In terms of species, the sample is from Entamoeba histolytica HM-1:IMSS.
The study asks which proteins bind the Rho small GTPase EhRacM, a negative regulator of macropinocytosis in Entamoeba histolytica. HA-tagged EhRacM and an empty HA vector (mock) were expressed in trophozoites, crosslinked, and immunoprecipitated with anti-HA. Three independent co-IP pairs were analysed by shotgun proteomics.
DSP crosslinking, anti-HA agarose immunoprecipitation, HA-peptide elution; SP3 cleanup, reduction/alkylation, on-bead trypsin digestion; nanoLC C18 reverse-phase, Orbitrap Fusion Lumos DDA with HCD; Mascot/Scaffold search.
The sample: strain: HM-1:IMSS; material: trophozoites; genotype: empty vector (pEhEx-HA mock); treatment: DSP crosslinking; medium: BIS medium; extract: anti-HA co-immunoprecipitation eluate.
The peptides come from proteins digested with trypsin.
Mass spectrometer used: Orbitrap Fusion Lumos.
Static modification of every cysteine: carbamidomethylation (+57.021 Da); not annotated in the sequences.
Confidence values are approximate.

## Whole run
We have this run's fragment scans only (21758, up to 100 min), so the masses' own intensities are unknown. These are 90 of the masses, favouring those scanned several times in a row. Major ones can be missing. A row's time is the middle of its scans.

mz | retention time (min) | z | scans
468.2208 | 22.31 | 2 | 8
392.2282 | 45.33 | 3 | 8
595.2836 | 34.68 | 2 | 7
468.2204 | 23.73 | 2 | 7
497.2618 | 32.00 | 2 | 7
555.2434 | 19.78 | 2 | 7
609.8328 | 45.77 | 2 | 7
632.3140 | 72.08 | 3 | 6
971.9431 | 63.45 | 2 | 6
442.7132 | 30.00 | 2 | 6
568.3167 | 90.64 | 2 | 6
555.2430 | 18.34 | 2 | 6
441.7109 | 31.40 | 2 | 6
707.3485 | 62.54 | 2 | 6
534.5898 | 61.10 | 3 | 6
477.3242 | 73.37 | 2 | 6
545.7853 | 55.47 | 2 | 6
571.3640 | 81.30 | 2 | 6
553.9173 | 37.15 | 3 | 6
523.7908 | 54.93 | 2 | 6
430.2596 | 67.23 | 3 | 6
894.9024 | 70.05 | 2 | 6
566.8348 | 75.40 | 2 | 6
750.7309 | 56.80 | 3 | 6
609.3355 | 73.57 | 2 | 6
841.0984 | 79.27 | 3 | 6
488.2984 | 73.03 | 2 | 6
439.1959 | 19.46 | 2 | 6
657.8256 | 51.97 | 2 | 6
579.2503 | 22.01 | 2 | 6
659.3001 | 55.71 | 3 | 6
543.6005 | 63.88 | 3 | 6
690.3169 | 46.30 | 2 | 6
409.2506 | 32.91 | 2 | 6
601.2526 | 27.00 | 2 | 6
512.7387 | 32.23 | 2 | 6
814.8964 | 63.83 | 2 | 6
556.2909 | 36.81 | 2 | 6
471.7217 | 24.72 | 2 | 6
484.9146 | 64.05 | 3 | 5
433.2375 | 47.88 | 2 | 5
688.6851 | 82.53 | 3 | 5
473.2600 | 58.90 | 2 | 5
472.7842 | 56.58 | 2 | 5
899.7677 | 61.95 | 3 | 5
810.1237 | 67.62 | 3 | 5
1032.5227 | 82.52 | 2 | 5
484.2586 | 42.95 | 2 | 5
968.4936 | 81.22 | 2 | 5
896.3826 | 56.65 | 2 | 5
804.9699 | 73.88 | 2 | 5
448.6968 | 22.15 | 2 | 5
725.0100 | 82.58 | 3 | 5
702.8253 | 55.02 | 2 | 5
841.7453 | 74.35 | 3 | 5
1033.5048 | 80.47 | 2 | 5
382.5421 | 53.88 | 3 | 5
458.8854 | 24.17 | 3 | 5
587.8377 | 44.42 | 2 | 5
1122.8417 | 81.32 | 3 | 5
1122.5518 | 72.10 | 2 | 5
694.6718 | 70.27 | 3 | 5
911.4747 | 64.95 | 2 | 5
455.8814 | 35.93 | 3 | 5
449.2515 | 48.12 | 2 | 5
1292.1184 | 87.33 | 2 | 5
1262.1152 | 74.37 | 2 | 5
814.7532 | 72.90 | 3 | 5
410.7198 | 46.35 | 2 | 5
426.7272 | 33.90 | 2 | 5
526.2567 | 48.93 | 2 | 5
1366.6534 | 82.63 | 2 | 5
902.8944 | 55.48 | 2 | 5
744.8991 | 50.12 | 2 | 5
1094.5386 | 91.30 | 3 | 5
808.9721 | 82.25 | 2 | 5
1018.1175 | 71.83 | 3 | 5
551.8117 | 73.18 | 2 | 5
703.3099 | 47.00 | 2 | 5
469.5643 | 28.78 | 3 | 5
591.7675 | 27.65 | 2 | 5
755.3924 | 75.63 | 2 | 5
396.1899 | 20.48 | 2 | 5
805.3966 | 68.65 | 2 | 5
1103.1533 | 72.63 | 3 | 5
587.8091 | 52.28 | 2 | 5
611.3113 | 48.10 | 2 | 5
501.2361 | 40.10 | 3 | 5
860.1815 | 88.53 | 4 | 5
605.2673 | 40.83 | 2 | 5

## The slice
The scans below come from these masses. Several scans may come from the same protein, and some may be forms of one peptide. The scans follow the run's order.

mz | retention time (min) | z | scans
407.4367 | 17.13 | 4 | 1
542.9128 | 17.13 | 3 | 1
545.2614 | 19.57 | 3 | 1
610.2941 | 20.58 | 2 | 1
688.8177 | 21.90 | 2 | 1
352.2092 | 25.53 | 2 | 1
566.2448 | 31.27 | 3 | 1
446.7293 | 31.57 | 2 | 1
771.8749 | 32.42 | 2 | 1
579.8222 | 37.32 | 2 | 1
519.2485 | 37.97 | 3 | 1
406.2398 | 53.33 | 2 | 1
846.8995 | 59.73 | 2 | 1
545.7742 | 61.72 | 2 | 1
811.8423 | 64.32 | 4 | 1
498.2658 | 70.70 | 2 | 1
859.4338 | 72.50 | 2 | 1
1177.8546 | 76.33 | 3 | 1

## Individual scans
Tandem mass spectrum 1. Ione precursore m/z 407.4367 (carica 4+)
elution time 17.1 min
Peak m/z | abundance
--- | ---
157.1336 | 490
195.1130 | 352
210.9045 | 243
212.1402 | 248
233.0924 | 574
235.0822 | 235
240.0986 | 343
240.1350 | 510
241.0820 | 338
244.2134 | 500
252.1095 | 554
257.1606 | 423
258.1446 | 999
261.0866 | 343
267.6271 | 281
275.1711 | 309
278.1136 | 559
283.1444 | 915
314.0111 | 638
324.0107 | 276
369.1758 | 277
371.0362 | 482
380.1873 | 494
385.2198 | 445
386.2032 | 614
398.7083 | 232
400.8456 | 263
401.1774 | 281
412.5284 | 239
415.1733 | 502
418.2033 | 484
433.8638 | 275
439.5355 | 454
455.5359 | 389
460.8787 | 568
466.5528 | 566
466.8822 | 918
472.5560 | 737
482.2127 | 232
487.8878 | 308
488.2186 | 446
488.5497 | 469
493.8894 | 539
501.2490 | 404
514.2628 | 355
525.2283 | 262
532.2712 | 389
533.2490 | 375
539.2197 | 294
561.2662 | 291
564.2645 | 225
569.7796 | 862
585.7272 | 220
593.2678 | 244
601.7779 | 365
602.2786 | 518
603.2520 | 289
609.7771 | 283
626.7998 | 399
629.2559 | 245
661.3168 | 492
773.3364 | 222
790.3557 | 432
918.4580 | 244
What it could be:
* FYNHM(ox)KEEEQQK (prob. 99%)
From: AP complex subunit sigma (EHI_103550, A0A8U0WPQ7)
Explained peaks:
y2: 275.17
y4: 532.27
y5: 661.32
y6: 790.36
y7: 918.46
y8^2: 533.25
y9^2: 601.78
y10^3: 439.54
y11^3: 493.89
y2-18: 257.16
y2-17: 258.14
y3-18: 385.22
y3-17: 386.20
y4-18: 514.26
y6-17: 773.34
y8-64^2: 501.25
y9-64^2: 569.78
y9-17^2: 593.27
a2: 283.14
int. YNH: 415.17
y9^2 13C: 602.28

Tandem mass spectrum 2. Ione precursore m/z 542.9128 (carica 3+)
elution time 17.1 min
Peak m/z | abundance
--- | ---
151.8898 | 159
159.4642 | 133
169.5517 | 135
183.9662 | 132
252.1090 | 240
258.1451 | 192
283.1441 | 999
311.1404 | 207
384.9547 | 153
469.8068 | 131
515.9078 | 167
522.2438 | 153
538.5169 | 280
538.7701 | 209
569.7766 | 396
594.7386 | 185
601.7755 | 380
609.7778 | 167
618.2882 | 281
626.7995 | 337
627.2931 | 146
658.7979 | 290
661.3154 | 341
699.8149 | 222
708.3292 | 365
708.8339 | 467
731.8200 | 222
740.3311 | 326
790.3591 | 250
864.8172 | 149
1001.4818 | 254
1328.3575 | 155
Same neutral mass as scan 1, in a different charge state and at about the same time. The peaks in common include scan 1's y5, y6 and y9^2.
What it could be:
* FYNHM(ox)KEEEQQK (prob. 90%)
From: AP complex subunit sigma (EHI_103550, A0A8U0WPQ7)
Explained peaks:
y5: 661.32
y6: 790.36
y9^2: 601.78
y10^2: 658.80
y11^2: 740.33
b2: 311.14
y2-17: 258.15
y9-64^2: 569.78
y10-64^2: 626.80
y11-64^2: 708.33
a2: 283.14
y11-64^2 13C: 708.83

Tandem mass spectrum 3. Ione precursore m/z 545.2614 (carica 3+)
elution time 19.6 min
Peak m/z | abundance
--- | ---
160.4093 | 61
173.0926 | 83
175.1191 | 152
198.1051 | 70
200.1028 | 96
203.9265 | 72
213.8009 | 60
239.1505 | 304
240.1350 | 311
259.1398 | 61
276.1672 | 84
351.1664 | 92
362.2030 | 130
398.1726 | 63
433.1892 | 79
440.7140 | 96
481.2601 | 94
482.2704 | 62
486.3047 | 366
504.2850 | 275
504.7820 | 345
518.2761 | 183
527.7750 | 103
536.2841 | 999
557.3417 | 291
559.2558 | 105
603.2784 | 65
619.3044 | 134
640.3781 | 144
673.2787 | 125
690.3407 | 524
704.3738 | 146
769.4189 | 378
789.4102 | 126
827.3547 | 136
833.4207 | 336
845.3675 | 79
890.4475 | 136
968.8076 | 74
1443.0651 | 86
What it could be:
* EKADNDATVAQESQK (prob. 90%)
From: TolA-like protein, putative (EHI_052780, C4M3R7)
Explained peaks:
y3: 362.20
y5: 619.30
y6: 690.34
y7: 789.41
b6: 673.28
b8: 845.37
y3-17^2: 173.09
b2-18: 240.14
b8-18: 827.35

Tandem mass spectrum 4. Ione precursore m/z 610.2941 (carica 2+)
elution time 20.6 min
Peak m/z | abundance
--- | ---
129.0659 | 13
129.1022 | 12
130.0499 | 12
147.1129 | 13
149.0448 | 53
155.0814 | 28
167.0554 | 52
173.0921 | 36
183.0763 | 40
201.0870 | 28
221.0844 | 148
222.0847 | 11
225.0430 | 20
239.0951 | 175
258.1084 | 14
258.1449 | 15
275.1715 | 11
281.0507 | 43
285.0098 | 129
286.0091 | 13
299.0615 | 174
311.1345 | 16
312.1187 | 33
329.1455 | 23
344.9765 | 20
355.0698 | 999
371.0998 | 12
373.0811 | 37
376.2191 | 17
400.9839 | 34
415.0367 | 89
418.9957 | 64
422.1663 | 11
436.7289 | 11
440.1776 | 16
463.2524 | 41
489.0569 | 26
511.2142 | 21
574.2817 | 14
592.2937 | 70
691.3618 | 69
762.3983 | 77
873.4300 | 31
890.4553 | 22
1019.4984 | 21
What it could be:
* EAEQAVESTQK (prob. 99%)
From: TolA-like protein, putative (EHI_052780, C4M3R7)
Explained peaks:
y1: 147.11
y2: 275.17
y3: 376.22
y4: 463.25
y5: 592.29
y6: 691.36
y7: 762.40
y8: 890.46
y9: 1019.50
b2: 201.09
y1-18: 129.10
y2-17: 258.14
y5-18: 574.28
y8-17: 873.43
y8-18^2: 436.73
b2-18: 183.08
b3-18: 312.12
b4-18: 440.18
b5-18: 511.21
a2: 173.09
int. AEQ-18: 311.13
int. AEQ: 329.15

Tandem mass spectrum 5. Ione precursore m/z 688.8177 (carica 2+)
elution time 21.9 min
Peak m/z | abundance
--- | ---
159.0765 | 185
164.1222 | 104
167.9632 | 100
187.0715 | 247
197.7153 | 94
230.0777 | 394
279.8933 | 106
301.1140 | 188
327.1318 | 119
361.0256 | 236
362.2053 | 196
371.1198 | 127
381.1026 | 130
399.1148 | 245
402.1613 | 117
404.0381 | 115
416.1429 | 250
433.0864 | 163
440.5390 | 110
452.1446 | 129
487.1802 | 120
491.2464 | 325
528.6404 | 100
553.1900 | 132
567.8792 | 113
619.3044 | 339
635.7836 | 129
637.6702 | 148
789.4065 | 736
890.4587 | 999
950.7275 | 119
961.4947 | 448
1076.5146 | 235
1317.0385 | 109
Compared with scan 3, the neutral mass is about 257.14 Da lighter. The peaks in common include scan 3's y3, y5 and y7. Moved by the same mass: that scan's b6 to 416.14 (b4 here).
What it could be:
* ADNDATVAQESQK (prob. 99%)
From: TolA-like protein, putative (EHI_052780, C4M3R7)
Explained peaks:
y3: 362.21
y4: 491.25
y5: 619.30
y7: 789.41
y8: 890.46
y9: 961.49
y10: 1076.51
b2: 187.07
b3: 301.11
b4: 416.14
b5: 487.18
b4-17: 399.11
a2: 159.08
int. DN: 230.08
int. NDAT: 402.16

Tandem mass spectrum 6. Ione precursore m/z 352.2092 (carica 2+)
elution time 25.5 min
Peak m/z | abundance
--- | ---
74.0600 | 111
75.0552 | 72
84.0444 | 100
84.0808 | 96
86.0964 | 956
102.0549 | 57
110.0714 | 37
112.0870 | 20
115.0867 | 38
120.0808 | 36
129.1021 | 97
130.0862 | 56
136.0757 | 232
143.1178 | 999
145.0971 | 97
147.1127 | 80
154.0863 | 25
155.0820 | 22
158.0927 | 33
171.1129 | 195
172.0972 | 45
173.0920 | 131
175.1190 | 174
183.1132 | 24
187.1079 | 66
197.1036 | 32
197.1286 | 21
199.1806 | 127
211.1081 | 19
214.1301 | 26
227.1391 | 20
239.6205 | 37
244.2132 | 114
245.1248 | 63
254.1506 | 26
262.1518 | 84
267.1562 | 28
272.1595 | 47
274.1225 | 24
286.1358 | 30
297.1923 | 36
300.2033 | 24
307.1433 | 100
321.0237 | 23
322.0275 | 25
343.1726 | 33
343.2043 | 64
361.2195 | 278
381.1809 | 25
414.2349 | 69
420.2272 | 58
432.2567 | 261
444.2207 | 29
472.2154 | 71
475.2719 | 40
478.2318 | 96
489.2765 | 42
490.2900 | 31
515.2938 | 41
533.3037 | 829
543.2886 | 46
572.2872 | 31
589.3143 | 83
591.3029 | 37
What it could be:
* GITAVSR (prob. 99%)
From: AP complex subunit sigma (EHI_103550, A0A8U0WPQ7)
Explained peaks:
y1: 175.12
y2: 262.15
y3: 361.22
y4: 432.26
y5: 533.30
y5^2: 267.16
b2: 171.11
b3: 272.16
y1-17: 158.09
y2-17: 245.12
y5-18: 515.29
b3-18: 254.15
a2: 143.12
int. TA-28: 145.10
int. TA-18: 155.08
int. TA: 173.09
int. VS: 187.11
immonium T: 74.06
immonium L/I: 86.10
immonium R-17: 112.09

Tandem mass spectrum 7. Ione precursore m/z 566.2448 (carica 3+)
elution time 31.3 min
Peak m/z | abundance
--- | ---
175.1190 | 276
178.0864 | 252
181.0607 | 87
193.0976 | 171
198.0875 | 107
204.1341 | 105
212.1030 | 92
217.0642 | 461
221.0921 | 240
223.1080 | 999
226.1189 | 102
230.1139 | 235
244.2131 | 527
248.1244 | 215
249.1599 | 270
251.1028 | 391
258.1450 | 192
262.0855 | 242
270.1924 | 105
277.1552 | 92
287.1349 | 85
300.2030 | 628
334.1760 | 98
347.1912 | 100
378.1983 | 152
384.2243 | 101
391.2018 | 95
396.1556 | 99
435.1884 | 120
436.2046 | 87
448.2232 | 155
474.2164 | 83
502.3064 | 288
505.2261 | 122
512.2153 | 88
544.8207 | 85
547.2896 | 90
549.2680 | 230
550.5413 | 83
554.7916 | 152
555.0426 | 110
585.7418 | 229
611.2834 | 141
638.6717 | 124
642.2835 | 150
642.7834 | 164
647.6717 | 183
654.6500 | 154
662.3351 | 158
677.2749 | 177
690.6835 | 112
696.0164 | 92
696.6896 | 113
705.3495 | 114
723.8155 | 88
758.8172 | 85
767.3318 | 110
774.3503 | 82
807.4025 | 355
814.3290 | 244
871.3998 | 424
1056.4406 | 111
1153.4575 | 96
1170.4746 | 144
What it could be:
* YSYLNNQHGDNKDE (prob. 99%)
From: Tetraspanin family protein (EHI_075690, C4M992)
Explained peaks:
y4: 505.23
y6: 677.27
y7: 814.33
y9: 1056.44
y10: 1170.47
y10^2: 585.74
y11^2: 642.28
y12^2: 723.82
y13^2: 767.33
b2: 251.10
y10-17: 1153.46
y13-17^2: 758.82
b3-18: 396.16
a2: 223.11
y11^2 13C: 642.78

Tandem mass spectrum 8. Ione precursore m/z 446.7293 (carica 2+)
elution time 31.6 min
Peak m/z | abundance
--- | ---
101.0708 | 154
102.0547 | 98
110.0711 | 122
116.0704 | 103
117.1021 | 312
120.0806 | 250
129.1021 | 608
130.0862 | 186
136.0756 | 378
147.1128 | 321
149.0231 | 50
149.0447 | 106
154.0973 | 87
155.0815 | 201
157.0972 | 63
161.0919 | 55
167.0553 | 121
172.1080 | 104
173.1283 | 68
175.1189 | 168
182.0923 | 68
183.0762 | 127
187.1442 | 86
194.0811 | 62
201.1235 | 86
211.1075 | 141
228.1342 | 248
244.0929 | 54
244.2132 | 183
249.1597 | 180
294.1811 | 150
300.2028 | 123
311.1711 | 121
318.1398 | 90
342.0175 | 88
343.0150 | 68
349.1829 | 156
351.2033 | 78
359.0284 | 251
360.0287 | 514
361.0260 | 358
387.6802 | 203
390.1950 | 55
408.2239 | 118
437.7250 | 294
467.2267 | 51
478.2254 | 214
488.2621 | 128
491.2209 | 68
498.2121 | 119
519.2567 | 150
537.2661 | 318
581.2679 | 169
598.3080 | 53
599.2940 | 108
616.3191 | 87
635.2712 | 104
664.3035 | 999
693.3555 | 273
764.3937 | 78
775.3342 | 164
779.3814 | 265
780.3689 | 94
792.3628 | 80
What it could be:
* QAGVENFK (prob. 99%)
From: TolA-like protein, putative (EHI_052780, C4M3R7)
Explained peaks:
y1: 147.11
y2: 294.18
y3: 408.22
y4: 537.27
y6: 693.36
y7: 764.39
y1-18: 129.10
y1-17: 130.09
y4-18: 519.26
b2-18: 182.09
b2-17: 183.08
b5-18: 467.23
b6-18: 581.27
a1: 101.07
a2: 172.11
precursor-18^2: 437.73
immonium E: 102.05
immonium F: 120.08
Further peaks fit a co-eluting peptide: VQWESSR [z=2] - y1 175.12, b2 228.13, y3 349.18, y4 478.23, y5 664.30, y6 792.36

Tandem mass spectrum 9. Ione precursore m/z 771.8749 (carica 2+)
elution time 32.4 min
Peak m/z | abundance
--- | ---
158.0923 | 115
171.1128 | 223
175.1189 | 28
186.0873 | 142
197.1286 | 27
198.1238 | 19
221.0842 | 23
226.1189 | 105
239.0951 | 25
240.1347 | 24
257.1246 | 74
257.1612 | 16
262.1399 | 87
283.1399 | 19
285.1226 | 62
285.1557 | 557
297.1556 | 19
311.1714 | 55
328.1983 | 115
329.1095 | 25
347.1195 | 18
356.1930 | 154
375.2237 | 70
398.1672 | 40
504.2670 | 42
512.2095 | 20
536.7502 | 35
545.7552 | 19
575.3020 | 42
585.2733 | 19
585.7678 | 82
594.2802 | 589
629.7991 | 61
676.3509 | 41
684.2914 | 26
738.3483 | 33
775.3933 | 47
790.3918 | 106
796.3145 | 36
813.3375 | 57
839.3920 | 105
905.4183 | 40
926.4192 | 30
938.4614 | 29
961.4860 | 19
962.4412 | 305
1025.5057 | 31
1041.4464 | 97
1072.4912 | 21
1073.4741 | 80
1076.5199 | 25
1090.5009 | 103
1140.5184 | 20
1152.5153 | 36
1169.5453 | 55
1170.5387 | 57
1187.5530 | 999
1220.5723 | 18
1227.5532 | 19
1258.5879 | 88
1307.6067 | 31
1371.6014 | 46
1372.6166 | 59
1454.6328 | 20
What it could be:
* VANAPQGDNTAELDK (prob. 99%)
From: TolA-like protein, putative (EHI_052780, C4M3R7)
Explained peaks:
y2: 262.14
y3: 375.22
y4: 504.27
y5: 575.30
y6: 676.35
y7: 790.39
y8: 905.42
y9: 962.44
y10: 1090.50
y10^2: 545.76
y11: 1187.55
y11^2: 594.28
y12: 1258.59
y12^2: 629.80
b2: 171.11
b3: 285.16
b4: 356.19
y10-18: 1072.49
y10-17: 1073.47
y10-18^2: 536.75
y11-18: 1169.55
y11-18^2: 585.27
y11-17^2: 585.77
a3: 257.16
a4: 328.20
int. AN-28: 158.09
int. AN: 186.09
int. PQ-28: 198.12
int. PQ: 226.12
int. ANA: 257.12
int. NAP: 283.14
int. APQ: 297.16
int. PQGD: 398.17
int. PQGDN: 512.21
y11-18 13C: 1170.54

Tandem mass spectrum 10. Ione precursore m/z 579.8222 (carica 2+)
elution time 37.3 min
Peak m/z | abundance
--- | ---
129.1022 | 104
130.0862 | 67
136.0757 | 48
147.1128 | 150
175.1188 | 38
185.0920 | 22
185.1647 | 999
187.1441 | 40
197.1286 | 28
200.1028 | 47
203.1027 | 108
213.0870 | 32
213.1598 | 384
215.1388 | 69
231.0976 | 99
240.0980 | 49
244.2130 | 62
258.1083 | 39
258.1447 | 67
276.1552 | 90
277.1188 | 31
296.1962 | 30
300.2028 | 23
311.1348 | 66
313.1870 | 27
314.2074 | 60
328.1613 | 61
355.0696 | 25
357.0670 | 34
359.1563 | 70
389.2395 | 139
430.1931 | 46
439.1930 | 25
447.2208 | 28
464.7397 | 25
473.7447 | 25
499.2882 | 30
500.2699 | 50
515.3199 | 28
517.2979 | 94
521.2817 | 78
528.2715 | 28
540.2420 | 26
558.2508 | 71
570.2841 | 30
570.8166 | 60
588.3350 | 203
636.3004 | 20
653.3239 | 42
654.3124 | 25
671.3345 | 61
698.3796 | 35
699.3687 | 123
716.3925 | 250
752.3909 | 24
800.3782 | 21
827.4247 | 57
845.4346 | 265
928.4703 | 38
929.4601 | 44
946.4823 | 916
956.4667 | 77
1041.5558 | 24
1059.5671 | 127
What it could be:
* VLTEQAQLEK (prob. 99%)
From: AP complex subunit sigma (EHI_103550, A0A8U0WPQ7)
Explained peaks:
y1: 147.11
y2: 276.16
y3: 389.24
y4: 517.30
y5: 588.34
y6: 716.39
y7: 845.43
y8: 946.48
y8^2: 473.74
y9: 1059.57
b2: 213.16
b3: 314.21
y1-18: 129.10
y1-17: 130.09
y2-18: 258.14
y4-18: 499.29
y4-17: 500.27
y6-18: 698.38
y6-17: 699.37
y7-18: 827.42
y8-18: 928.47
y8-17: 929.46
y8-18^2: 464.74
y9-18: 1041.56
y9-18^2: 521.28
b3-18: 296.20
b7-18: 752.39
a2: 185.16
precursor-18^2: 570.82
int. LT-28: 187.14
int. LT-18: 197.13
int. QA: 200.10
int. TE-28: 203.10
int. TE-18: 213.09
int. LT: 215.14
int. TE: 231.10
int. EQ-18: 240.10
int. EQ: 258.11
int. AQL: 313.19
int. QAQ: 328.16
int. TEQ: 359.16
int. TEQA: 430.19

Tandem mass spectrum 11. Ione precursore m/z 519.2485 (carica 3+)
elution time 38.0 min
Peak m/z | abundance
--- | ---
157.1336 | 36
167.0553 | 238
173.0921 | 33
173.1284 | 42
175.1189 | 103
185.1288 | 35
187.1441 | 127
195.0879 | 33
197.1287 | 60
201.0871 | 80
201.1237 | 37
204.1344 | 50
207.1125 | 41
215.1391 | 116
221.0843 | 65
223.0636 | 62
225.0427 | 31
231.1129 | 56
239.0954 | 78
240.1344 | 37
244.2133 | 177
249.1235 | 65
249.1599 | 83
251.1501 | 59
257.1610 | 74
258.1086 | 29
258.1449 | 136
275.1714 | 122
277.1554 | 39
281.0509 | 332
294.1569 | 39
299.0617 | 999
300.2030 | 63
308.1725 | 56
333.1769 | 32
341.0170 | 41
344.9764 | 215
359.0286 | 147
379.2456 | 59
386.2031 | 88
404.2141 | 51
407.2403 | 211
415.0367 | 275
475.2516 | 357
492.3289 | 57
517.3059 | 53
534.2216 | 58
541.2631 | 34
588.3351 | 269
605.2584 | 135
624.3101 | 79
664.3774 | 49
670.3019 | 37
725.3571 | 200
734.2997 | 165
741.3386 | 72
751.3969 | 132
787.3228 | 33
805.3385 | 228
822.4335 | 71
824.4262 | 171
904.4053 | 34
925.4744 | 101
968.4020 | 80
What it could be:
* KM(ox)EEAEAYLAEQK (prob. 99%)
From: TolA-like protein, putative (EHI_052780, C4M3R7)
Explained peaks:
y2: 275.17
y3: 404.21
y4: 475.25
y5: 588.34
y6: 751.40
y7: 822.43
b4: 534.22
b5: 605.26
b6: 734.30
b7: 805.34
b8: 968.40
y2-18: 257.16
y2-17: 258.14
y3-18: 386.20
b5-64: 541.26
b6-64: 670.30
b7-64: 741.34
b7-18: 787.32
b8-64: 904.41
Further peaks fit a co-eluting peptide: ITVTSAYQR [z=2] - y1 175.12, b2 215.14, y5 624.31, y6 725.36, y7 824.43, y8 925.47

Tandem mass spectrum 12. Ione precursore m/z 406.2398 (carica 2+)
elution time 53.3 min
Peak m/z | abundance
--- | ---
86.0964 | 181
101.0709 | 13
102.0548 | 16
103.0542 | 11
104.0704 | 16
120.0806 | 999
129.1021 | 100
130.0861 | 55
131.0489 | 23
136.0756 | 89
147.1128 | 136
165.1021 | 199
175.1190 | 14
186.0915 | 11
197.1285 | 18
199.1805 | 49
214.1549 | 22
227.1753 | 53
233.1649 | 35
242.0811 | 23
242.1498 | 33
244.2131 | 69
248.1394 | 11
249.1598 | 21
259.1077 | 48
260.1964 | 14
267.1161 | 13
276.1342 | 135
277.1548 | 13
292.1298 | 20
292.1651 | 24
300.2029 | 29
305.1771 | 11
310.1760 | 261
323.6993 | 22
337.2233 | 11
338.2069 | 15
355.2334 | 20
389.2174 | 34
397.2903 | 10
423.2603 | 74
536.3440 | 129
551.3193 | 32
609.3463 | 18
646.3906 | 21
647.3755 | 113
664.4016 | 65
What it could be:
* GAFLLYK (prob. 90%)
From: Uncharacterized protein (EHI_118120, C4LYZ6)
Explained peaks:
y1: 147.11
y2: 310.18
y3: 423.26
y4: 536.34
b3: 276.13
b4: 389.22
y1-18: 129.10
y1-17: 130.09
y2-18: 292.17
a2: 101.07
a3: 248.14
int. LL-28: 199.18
int. LL: 227.18
int. LY-28: 249.16
int. LY: 277.15
immonium L/I: 86.10
immonium F: 120.08
immonium Y: 136.08

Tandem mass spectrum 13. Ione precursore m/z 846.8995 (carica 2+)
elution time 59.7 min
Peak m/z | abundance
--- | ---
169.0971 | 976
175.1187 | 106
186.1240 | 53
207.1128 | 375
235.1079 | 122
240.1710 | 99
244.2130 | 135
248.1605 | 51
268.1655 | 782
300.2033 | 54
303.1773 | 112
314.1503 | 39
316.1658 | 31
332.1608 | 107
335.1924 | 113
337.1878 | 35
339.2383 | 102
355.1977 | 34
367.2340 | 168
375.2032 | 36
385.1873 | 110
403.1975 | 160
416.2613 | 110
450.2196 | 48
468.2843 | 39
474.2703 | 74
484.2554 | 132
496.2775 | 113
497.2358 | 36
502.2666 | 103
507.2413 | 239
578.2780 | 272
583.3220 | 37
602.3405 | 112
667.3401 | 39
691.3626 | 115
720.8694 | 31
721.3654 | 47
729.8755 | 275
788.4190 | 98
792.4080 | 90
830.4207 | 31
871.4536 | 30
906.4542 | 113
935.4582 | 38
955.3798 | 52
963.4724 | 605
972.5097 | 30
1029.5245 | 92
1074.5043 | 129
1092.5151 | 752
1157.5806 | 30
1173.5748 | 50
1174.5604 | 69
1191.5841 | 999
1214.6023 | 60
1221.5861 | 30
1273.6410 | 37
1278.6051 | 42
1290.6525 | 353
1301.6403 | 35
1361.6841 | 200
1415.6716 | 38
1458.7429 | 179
What it could be:
* AAAGGSGQGTM(ox)WWIQR (prob. 90%)
From: TolA-like protein, putative (EHI_052780, C4M3R7)
Explained peaks:
y1: 175.12
y2: 303.18
y3: 416.26
y4: 602.34
y5: 788.42
y6: 935.46
y9: 1221.59
y10: 1278.61
y6-64: 871.45
y7-64: 972.51
y8-64: 1029.52
y9-64: 1157.58
y10-64: 1214.60
y11-64: 1301.64
y13-64: 1415.67
a3: 186.12
Further peaks fit a co-eluting peptide: SFPAVVEGNTLAGDSTK [z=2] - b2 235.11, y2 248.16, b3 332.16, y3 335.19, b4 403.20, y4 450.22, b5 502.27, y5 507.24, y6 578.28, y7 691.36, y8 792.41, y9 906.45, y10 963.47, y11 1092.52, y12 1191.58, y13 1290.65, y14 1361.68, y15 1458.74

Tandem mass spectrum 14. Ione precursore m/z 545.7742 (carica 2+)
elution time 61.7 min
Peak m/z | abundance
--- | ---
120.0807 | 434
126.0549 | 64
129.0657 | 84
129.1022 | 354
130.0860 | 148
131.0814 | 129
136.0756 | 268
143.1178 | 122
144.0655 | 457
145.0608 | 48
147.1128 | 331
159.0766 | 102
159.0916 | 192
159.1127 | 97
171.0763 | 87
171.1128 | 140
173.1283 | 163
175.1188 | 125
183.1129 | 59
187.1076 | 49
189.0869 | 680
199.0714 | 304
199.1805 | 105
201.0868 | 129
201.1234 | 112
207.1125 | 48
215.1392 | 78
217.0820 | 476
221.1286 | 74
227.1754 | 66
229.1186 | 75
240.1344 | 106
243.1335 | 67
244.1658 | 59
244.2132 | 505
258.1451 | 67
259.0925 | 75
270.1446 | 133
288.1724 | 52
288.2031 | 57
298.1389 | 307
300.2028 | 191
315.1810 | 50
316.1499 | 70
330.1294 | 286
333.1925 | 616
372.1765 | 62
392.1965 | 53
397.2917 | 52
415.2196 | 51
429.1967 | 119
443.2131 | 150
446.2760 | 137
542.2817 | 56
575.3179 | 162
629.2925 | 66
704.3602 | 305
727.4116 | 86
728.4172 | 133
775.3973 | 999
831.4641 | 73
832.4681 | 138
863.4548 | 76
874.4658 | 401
What it could be:
* DTVAEEIWK (prob. 99%)
From: TolA-like protein, putative (EHI_052780, C4M3R7)
Explained peaks:
y1: 147.11
y2: 333.19
y3: 446.28
y4: 575.32
y5: 704.36
y6: 775.40
y7: 874.47
b2: 217.08
b3: 316.15
y1-18: 129.10
y1-17: 130.09
y2-18: 315.18
b2-18: 199.07
b3-18: 298.14
a2: 189.09
int. VA-28: 143.12
int. VA: 171.11
int. TV-28: 173.13
int. TV-18: 183.11
int. AE: 201.09
int. TV: 201.12
int. EI-28: 215.14
int. EI: 243.13
int. EE: 259.09
int. AEE: 330.13
int. EEI: 372.18
int. VAEE: 429.20
int. AEEI: 443.21
immonium W: 159.09

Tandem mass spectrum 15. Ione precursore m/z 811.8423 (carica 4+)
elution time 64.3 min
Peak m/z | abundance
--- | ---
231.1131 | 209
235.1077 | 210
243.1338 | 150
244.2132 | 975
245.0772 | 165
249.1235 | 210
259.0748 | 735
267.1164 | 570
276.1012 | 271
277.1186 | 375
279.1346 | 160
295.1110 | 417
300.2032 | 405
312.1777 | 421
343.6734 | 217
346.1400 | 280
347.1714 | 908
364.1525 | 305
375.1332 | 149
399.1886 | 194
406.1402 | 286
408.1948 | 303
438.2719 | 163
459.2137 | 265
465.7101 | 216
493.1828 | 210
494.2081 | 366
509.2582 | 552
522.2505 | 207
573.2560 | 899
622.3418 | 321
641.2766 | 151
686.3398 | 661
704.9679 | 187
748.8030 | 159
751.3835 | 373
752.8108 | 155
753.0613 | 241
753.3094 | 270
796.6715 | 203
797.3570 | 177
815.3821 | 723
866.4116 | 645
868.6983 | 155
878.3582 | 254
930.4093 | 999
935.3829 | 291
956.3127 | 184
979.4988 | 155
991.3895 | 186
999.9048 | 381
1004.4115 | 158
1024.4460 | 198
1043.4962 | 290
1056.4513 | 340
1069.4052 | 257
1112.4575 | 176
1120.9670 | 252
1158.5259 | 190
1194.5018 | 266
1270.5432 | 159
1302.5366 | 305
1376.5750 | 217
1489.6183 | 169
What it could be:
* FAQM(ox)FSEFEIENHENGCDLDELNM(ox)HR (prob. 99%)
From: TolA-like protein, putative (EHI_052780, C4M3R7)
Explained peaks:
y2: 312.18
y3: 459.21
y4: 573.26
y5: 686.34
y5^2: 343.67
y6: 815.38
y6^2: 408.19
y7: 930.41
y7^2: 465.71
y8: 1043.50
y8^2: 522.25
y9: 1158.53
y16^2: 999.90
y17^2: 1056.45
y18^2: 1120.97
y19^2: 1194.50
y19^3: 796.67
y21^2: 1302.54
y21^3: 868.70
b3: 347.17
b4: 494.21
b5: 641.28
b8: 1004.41
b12: 1489.62
b15^2: 935.38
y4-64: 509.26
y5-64: 622.34
y6-64: 751.38
y6-18^2: 399.19
y7-64: 866.41
y8-64: 979.50
y16-17^2: 991.39
y17-64^2: 1024.45
y18-17^2: 1112.46
y21-64^2: 1270.54
int. FS: 235.11
int. EI: 243.13
int. DE: 245.08
int. EF-28: 249.12
int. M(ox)F-28: 267.12
int. QM(ox): 276.10
int. EF: 277.12
int. M(ox)F: 295.11
int. FSE-18: 346.14
int. FSE: 364.15

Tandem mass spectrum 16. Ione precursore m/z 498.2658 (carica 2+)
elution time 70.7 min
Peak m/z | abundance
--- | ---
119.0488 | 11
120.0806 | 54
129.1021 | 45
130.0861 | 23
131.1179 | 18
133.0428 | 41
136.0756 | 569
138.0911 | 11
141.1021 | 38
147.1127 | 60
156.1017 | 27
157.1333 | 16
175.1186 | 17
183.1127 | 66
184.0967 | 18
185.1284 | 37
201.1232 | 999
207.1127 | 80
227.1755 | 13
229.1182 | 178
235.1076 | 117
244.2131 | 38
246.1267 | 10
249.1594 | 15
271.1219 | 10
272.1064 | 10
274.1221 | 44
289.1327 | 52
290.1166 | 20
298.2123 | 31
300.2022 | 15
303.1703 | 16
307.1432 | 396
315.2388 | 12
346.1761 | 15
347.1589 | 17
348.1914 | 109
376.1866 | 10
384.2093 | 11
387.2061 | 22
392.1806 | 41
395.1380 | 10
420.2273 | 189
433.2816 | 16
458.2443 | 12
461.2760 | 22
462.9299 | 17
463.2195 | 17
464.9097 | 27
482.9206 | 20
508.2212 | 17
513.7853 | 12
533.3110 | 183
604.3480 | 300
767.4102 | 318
What it could be:
* DLYALLCK (prob. 99%)
From: AP complex subunit sigma (EHI_103550, A0A8U0WPQ7)
Explained peaks:
y1: 147.11
y2: 307.14
y3: 420.23
y4: 533.31
y5: 604.35
y6: 767.41
y6^2: 384.21
b2: 229.12
b3: 392.18
b4: 463.22
y1-18: 129.10
y1-17: 130.09
y2-18: 289.13
y2-17: 290.12
a2: 201.12
int. AL-28: 157.13
int. AL: 185.13
int. YA-28: 207.11
int. LL: 227.18
int. YA: 235.11
int. LC-28: 246.13
int. LC: 274.12
int. ALL: 298.21
int. LYA: 348.19
int. LLC: 387.21
int. ALLC: 458.24
int. LYAL: 461.28
immonium C(cam): 133.04
immonium Y: 136.08

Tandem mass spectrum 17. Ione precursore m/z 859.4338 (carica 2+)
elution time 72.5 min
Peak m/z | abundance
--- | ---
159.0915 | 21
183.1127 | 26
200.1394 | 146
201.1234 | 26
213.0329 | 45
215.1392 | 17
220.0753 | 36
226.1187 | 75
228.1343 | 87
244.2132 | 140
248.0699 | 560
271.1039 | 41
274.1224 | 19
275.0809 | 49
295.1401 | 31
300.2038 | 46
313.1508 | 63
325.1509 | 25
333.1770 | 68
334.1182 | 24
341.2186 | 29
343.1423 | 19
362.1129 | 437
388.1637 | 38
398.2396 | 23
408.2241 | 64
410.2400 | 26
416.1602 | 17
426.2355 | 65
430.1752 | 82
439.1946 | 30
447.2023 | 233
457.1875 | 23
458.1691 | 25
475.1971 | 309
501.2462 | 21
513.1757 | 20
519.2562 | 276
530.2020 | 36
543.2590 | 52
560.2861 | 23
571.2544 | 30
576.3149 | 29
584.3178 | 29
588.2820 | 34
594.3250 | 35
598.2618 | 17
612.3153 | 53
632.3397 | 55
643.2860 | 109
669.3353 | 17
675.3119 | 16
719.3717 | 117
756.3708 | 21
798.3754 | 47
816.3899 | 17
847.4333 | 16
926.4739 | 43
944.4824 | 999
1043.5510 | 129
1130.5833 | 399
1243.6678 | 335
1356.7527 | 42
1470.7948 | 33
What it could be:
* SCNIISVPQSIWGEK (prob. 99%)
From: AP complex subunit sigma (EHI_103550, A0A8U0WPQ7)
Explained peaks:
y3: 333.18
y4: 519.26
y5: 632.34
y6: 719.37
y7: 847.43
y8: 944.48
y9: 1043.55
y10: 1130.58
y11: 1243.67
y12: 1356.75
y13: 1470.79
b2: 248.07
b3: 362.11
b4: 475.20
b5: 588.28
b6: 675.31
y4-18: 501.25
y8-18: 926.47
b4-18: 457.19
b4-17: 458.17
b5-17: 571.25
b7-18: 756.37
a2: 220.08
a3: 334.12
a4: 447.20
a5: 560.29
int. IS-18: 183.11
int. NI-28: 200.14
int. IS: 201.12
int. PQ: 226.12
int. NI: 228.13
int. CN: 275.08
int. PQS-18: 295.14
int. PQS: 313.15
int. NII: 341.22
int. CNI: 388.16
int. PQSI: 426.24
int. PQSIW: 612.32
int. PQSIWG: 669.34
immonium W: 159.09

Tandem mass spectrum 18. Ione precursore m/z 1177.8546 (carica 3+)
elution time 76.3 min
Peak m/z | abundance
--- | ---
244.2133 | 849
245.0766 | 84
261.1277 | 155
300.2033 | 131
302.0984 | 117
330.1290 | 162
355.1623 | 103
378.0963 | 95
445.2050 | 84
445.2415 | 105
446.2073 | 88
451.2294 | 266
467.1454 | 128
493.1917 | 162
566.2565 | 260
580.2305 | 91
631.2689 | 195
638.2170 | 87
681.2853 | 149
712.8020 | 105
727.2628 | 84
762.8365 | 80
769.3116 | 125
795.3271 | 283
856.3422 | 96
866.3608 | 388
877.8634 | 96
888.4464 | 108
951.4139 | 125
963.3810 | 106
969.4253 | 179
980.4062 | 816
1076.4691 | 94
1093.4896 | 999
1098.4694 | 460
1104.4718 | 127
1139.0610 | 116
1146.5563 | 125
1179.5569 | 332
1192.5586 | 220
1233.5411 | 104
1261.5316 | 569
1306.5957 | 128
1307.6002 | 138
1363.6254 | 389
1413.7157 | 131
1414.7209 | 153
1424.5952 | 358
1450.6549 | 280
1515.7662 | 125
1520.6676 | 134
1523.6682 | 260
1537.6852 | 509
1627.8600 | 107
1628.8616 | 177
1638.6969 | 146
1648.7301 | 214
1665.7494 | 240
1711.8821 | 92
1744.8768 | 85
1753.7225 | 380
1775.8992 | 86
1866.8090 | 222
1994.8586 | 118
What it could be:
* DEGATTGHSLEYYVDDIQSSGNVLNANDDFER (prob. 99%)
From: Uncharacterized protein (EHI_188980, C4M2W5)
Explained peaks:
y3: 451.23
y4: 566.26
y5: 681.29
y6: 795.33
y7: 866.36
y8: 980.41
y9: 1093.49
y10: 1192.56
y11: 1306.60
y12: 1363.63
y13: 1450.65
y14: 1537.69
y15: 1665.75
b2: 245.08
b3: 302.10
b8: 769.31
b9: 856.34
b10: 969.43
b11: 1098.47
b12: 1261.53
b12^2: 631.27
b13: 1424.60
b13^2: 712.80
b14: 1523.67
b15: 1638.70
b16: 1753.72
b17: 1866.81
b18: 1994.86
y8-17: 963.38
y9-17: 1076.47
y14-17: 1520.67
y15-17: 1648.73
b10-18: 951.41
b21-18^2: 1104.47
a12: 1233.54
int. VDD: 330.13
int. YVDD: 493.19
y11 13C: 1307.60

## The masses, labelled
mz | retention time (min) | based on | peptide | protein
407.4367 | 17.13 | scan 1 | FYNHM(ox)KEEEQQK | AP complex subunit sigma (A0A8U0WPQ7)
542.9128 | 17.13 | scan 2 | FYNHM(ox)KEEEQQK | AP complex subunit sigma (A0A8U0WPQ7)
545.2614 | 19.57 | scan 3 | EKADNDATVAQESQK | TolA-like protein, putative (C4M3R7)
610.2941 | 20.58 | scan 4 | EAEQAVESTQK | TolA-like protein, putative (C4M3R7)
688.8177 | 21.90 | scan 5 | ADNDATVAQESQK | TolA-like protein, putative (C4M3R7)
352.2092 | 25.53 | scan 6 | GITAVSR | AP complex subunit sigma (A0A8U0WPQ7)
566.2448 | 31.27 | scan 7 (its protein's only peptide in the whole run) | YSYLNNQHGDNKDE | Tetraspanin family protein (C4M992) (rests on one peptide)
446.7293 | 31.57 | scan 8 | QAGVENFK | TolA-like protein, putative (C4M3R7)
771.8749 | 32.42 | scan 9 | VANAPQGDNTAELDK | TolA-like protein, putative (C4M3R7)
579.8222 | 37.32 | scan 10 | VLTEQAQLEK | AP complex subunit sigma (A0A8U0WPQ7)
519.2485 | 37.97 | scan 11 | KM(ox)EEAEAYLAEQK | TolA-like protein, putative (C4M3R7)
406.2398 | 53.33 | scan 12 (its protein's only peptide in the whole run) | GAFLLYK | Uncharacterized protein (C4LYZ6) (rests on one peptide)
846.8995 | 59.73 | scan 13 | AAAGGSGQGTM(ox)WWIQR | TolA-like protein, putative (C4M3R7)
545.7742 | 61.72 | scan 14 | DTVAEEIWK | TolA-like protein, putative (C4M3R7)
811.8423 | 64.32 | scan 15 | FAQM(ox)FSEFEIENHENGCDLDELNM(ox)HR | TolA-like protein, putative (C4M3R7)
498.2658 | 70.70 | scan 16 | DLYALLCK | AP complex subunit sigma (A0A8U0WPQ7)
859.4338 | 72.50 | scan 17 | SCNIISVPQSIWGEK | AP complex subunit sigma (A0A8U0WPQ7)
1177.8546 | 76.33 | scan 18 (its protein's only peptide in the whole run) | DEGATTGHSLEYYVDDIQSSGNVLNANDDFER | Uncharacterized protein (C4M2W5) (rests on one peptide)

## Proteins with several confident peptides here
- Scans 1, 2, 6, 10, 16 and 17: 5 peptides of AP complex subunit sigma (EHI_103550, A0A8U0WPQ7). These scans cover residues 19-30, 34-41, 46-67 and 141-150 of its 163 residues.
- Scans 3, 4, 5, 8, 9, 11, 13, 14 and 15: 9 peptides of TolA-like protein, putative (EHI_052780, C4M3R7). These scans cover residues 32-66, 86-93, 112-126, 260-274 and 282-321 of its 340 residues.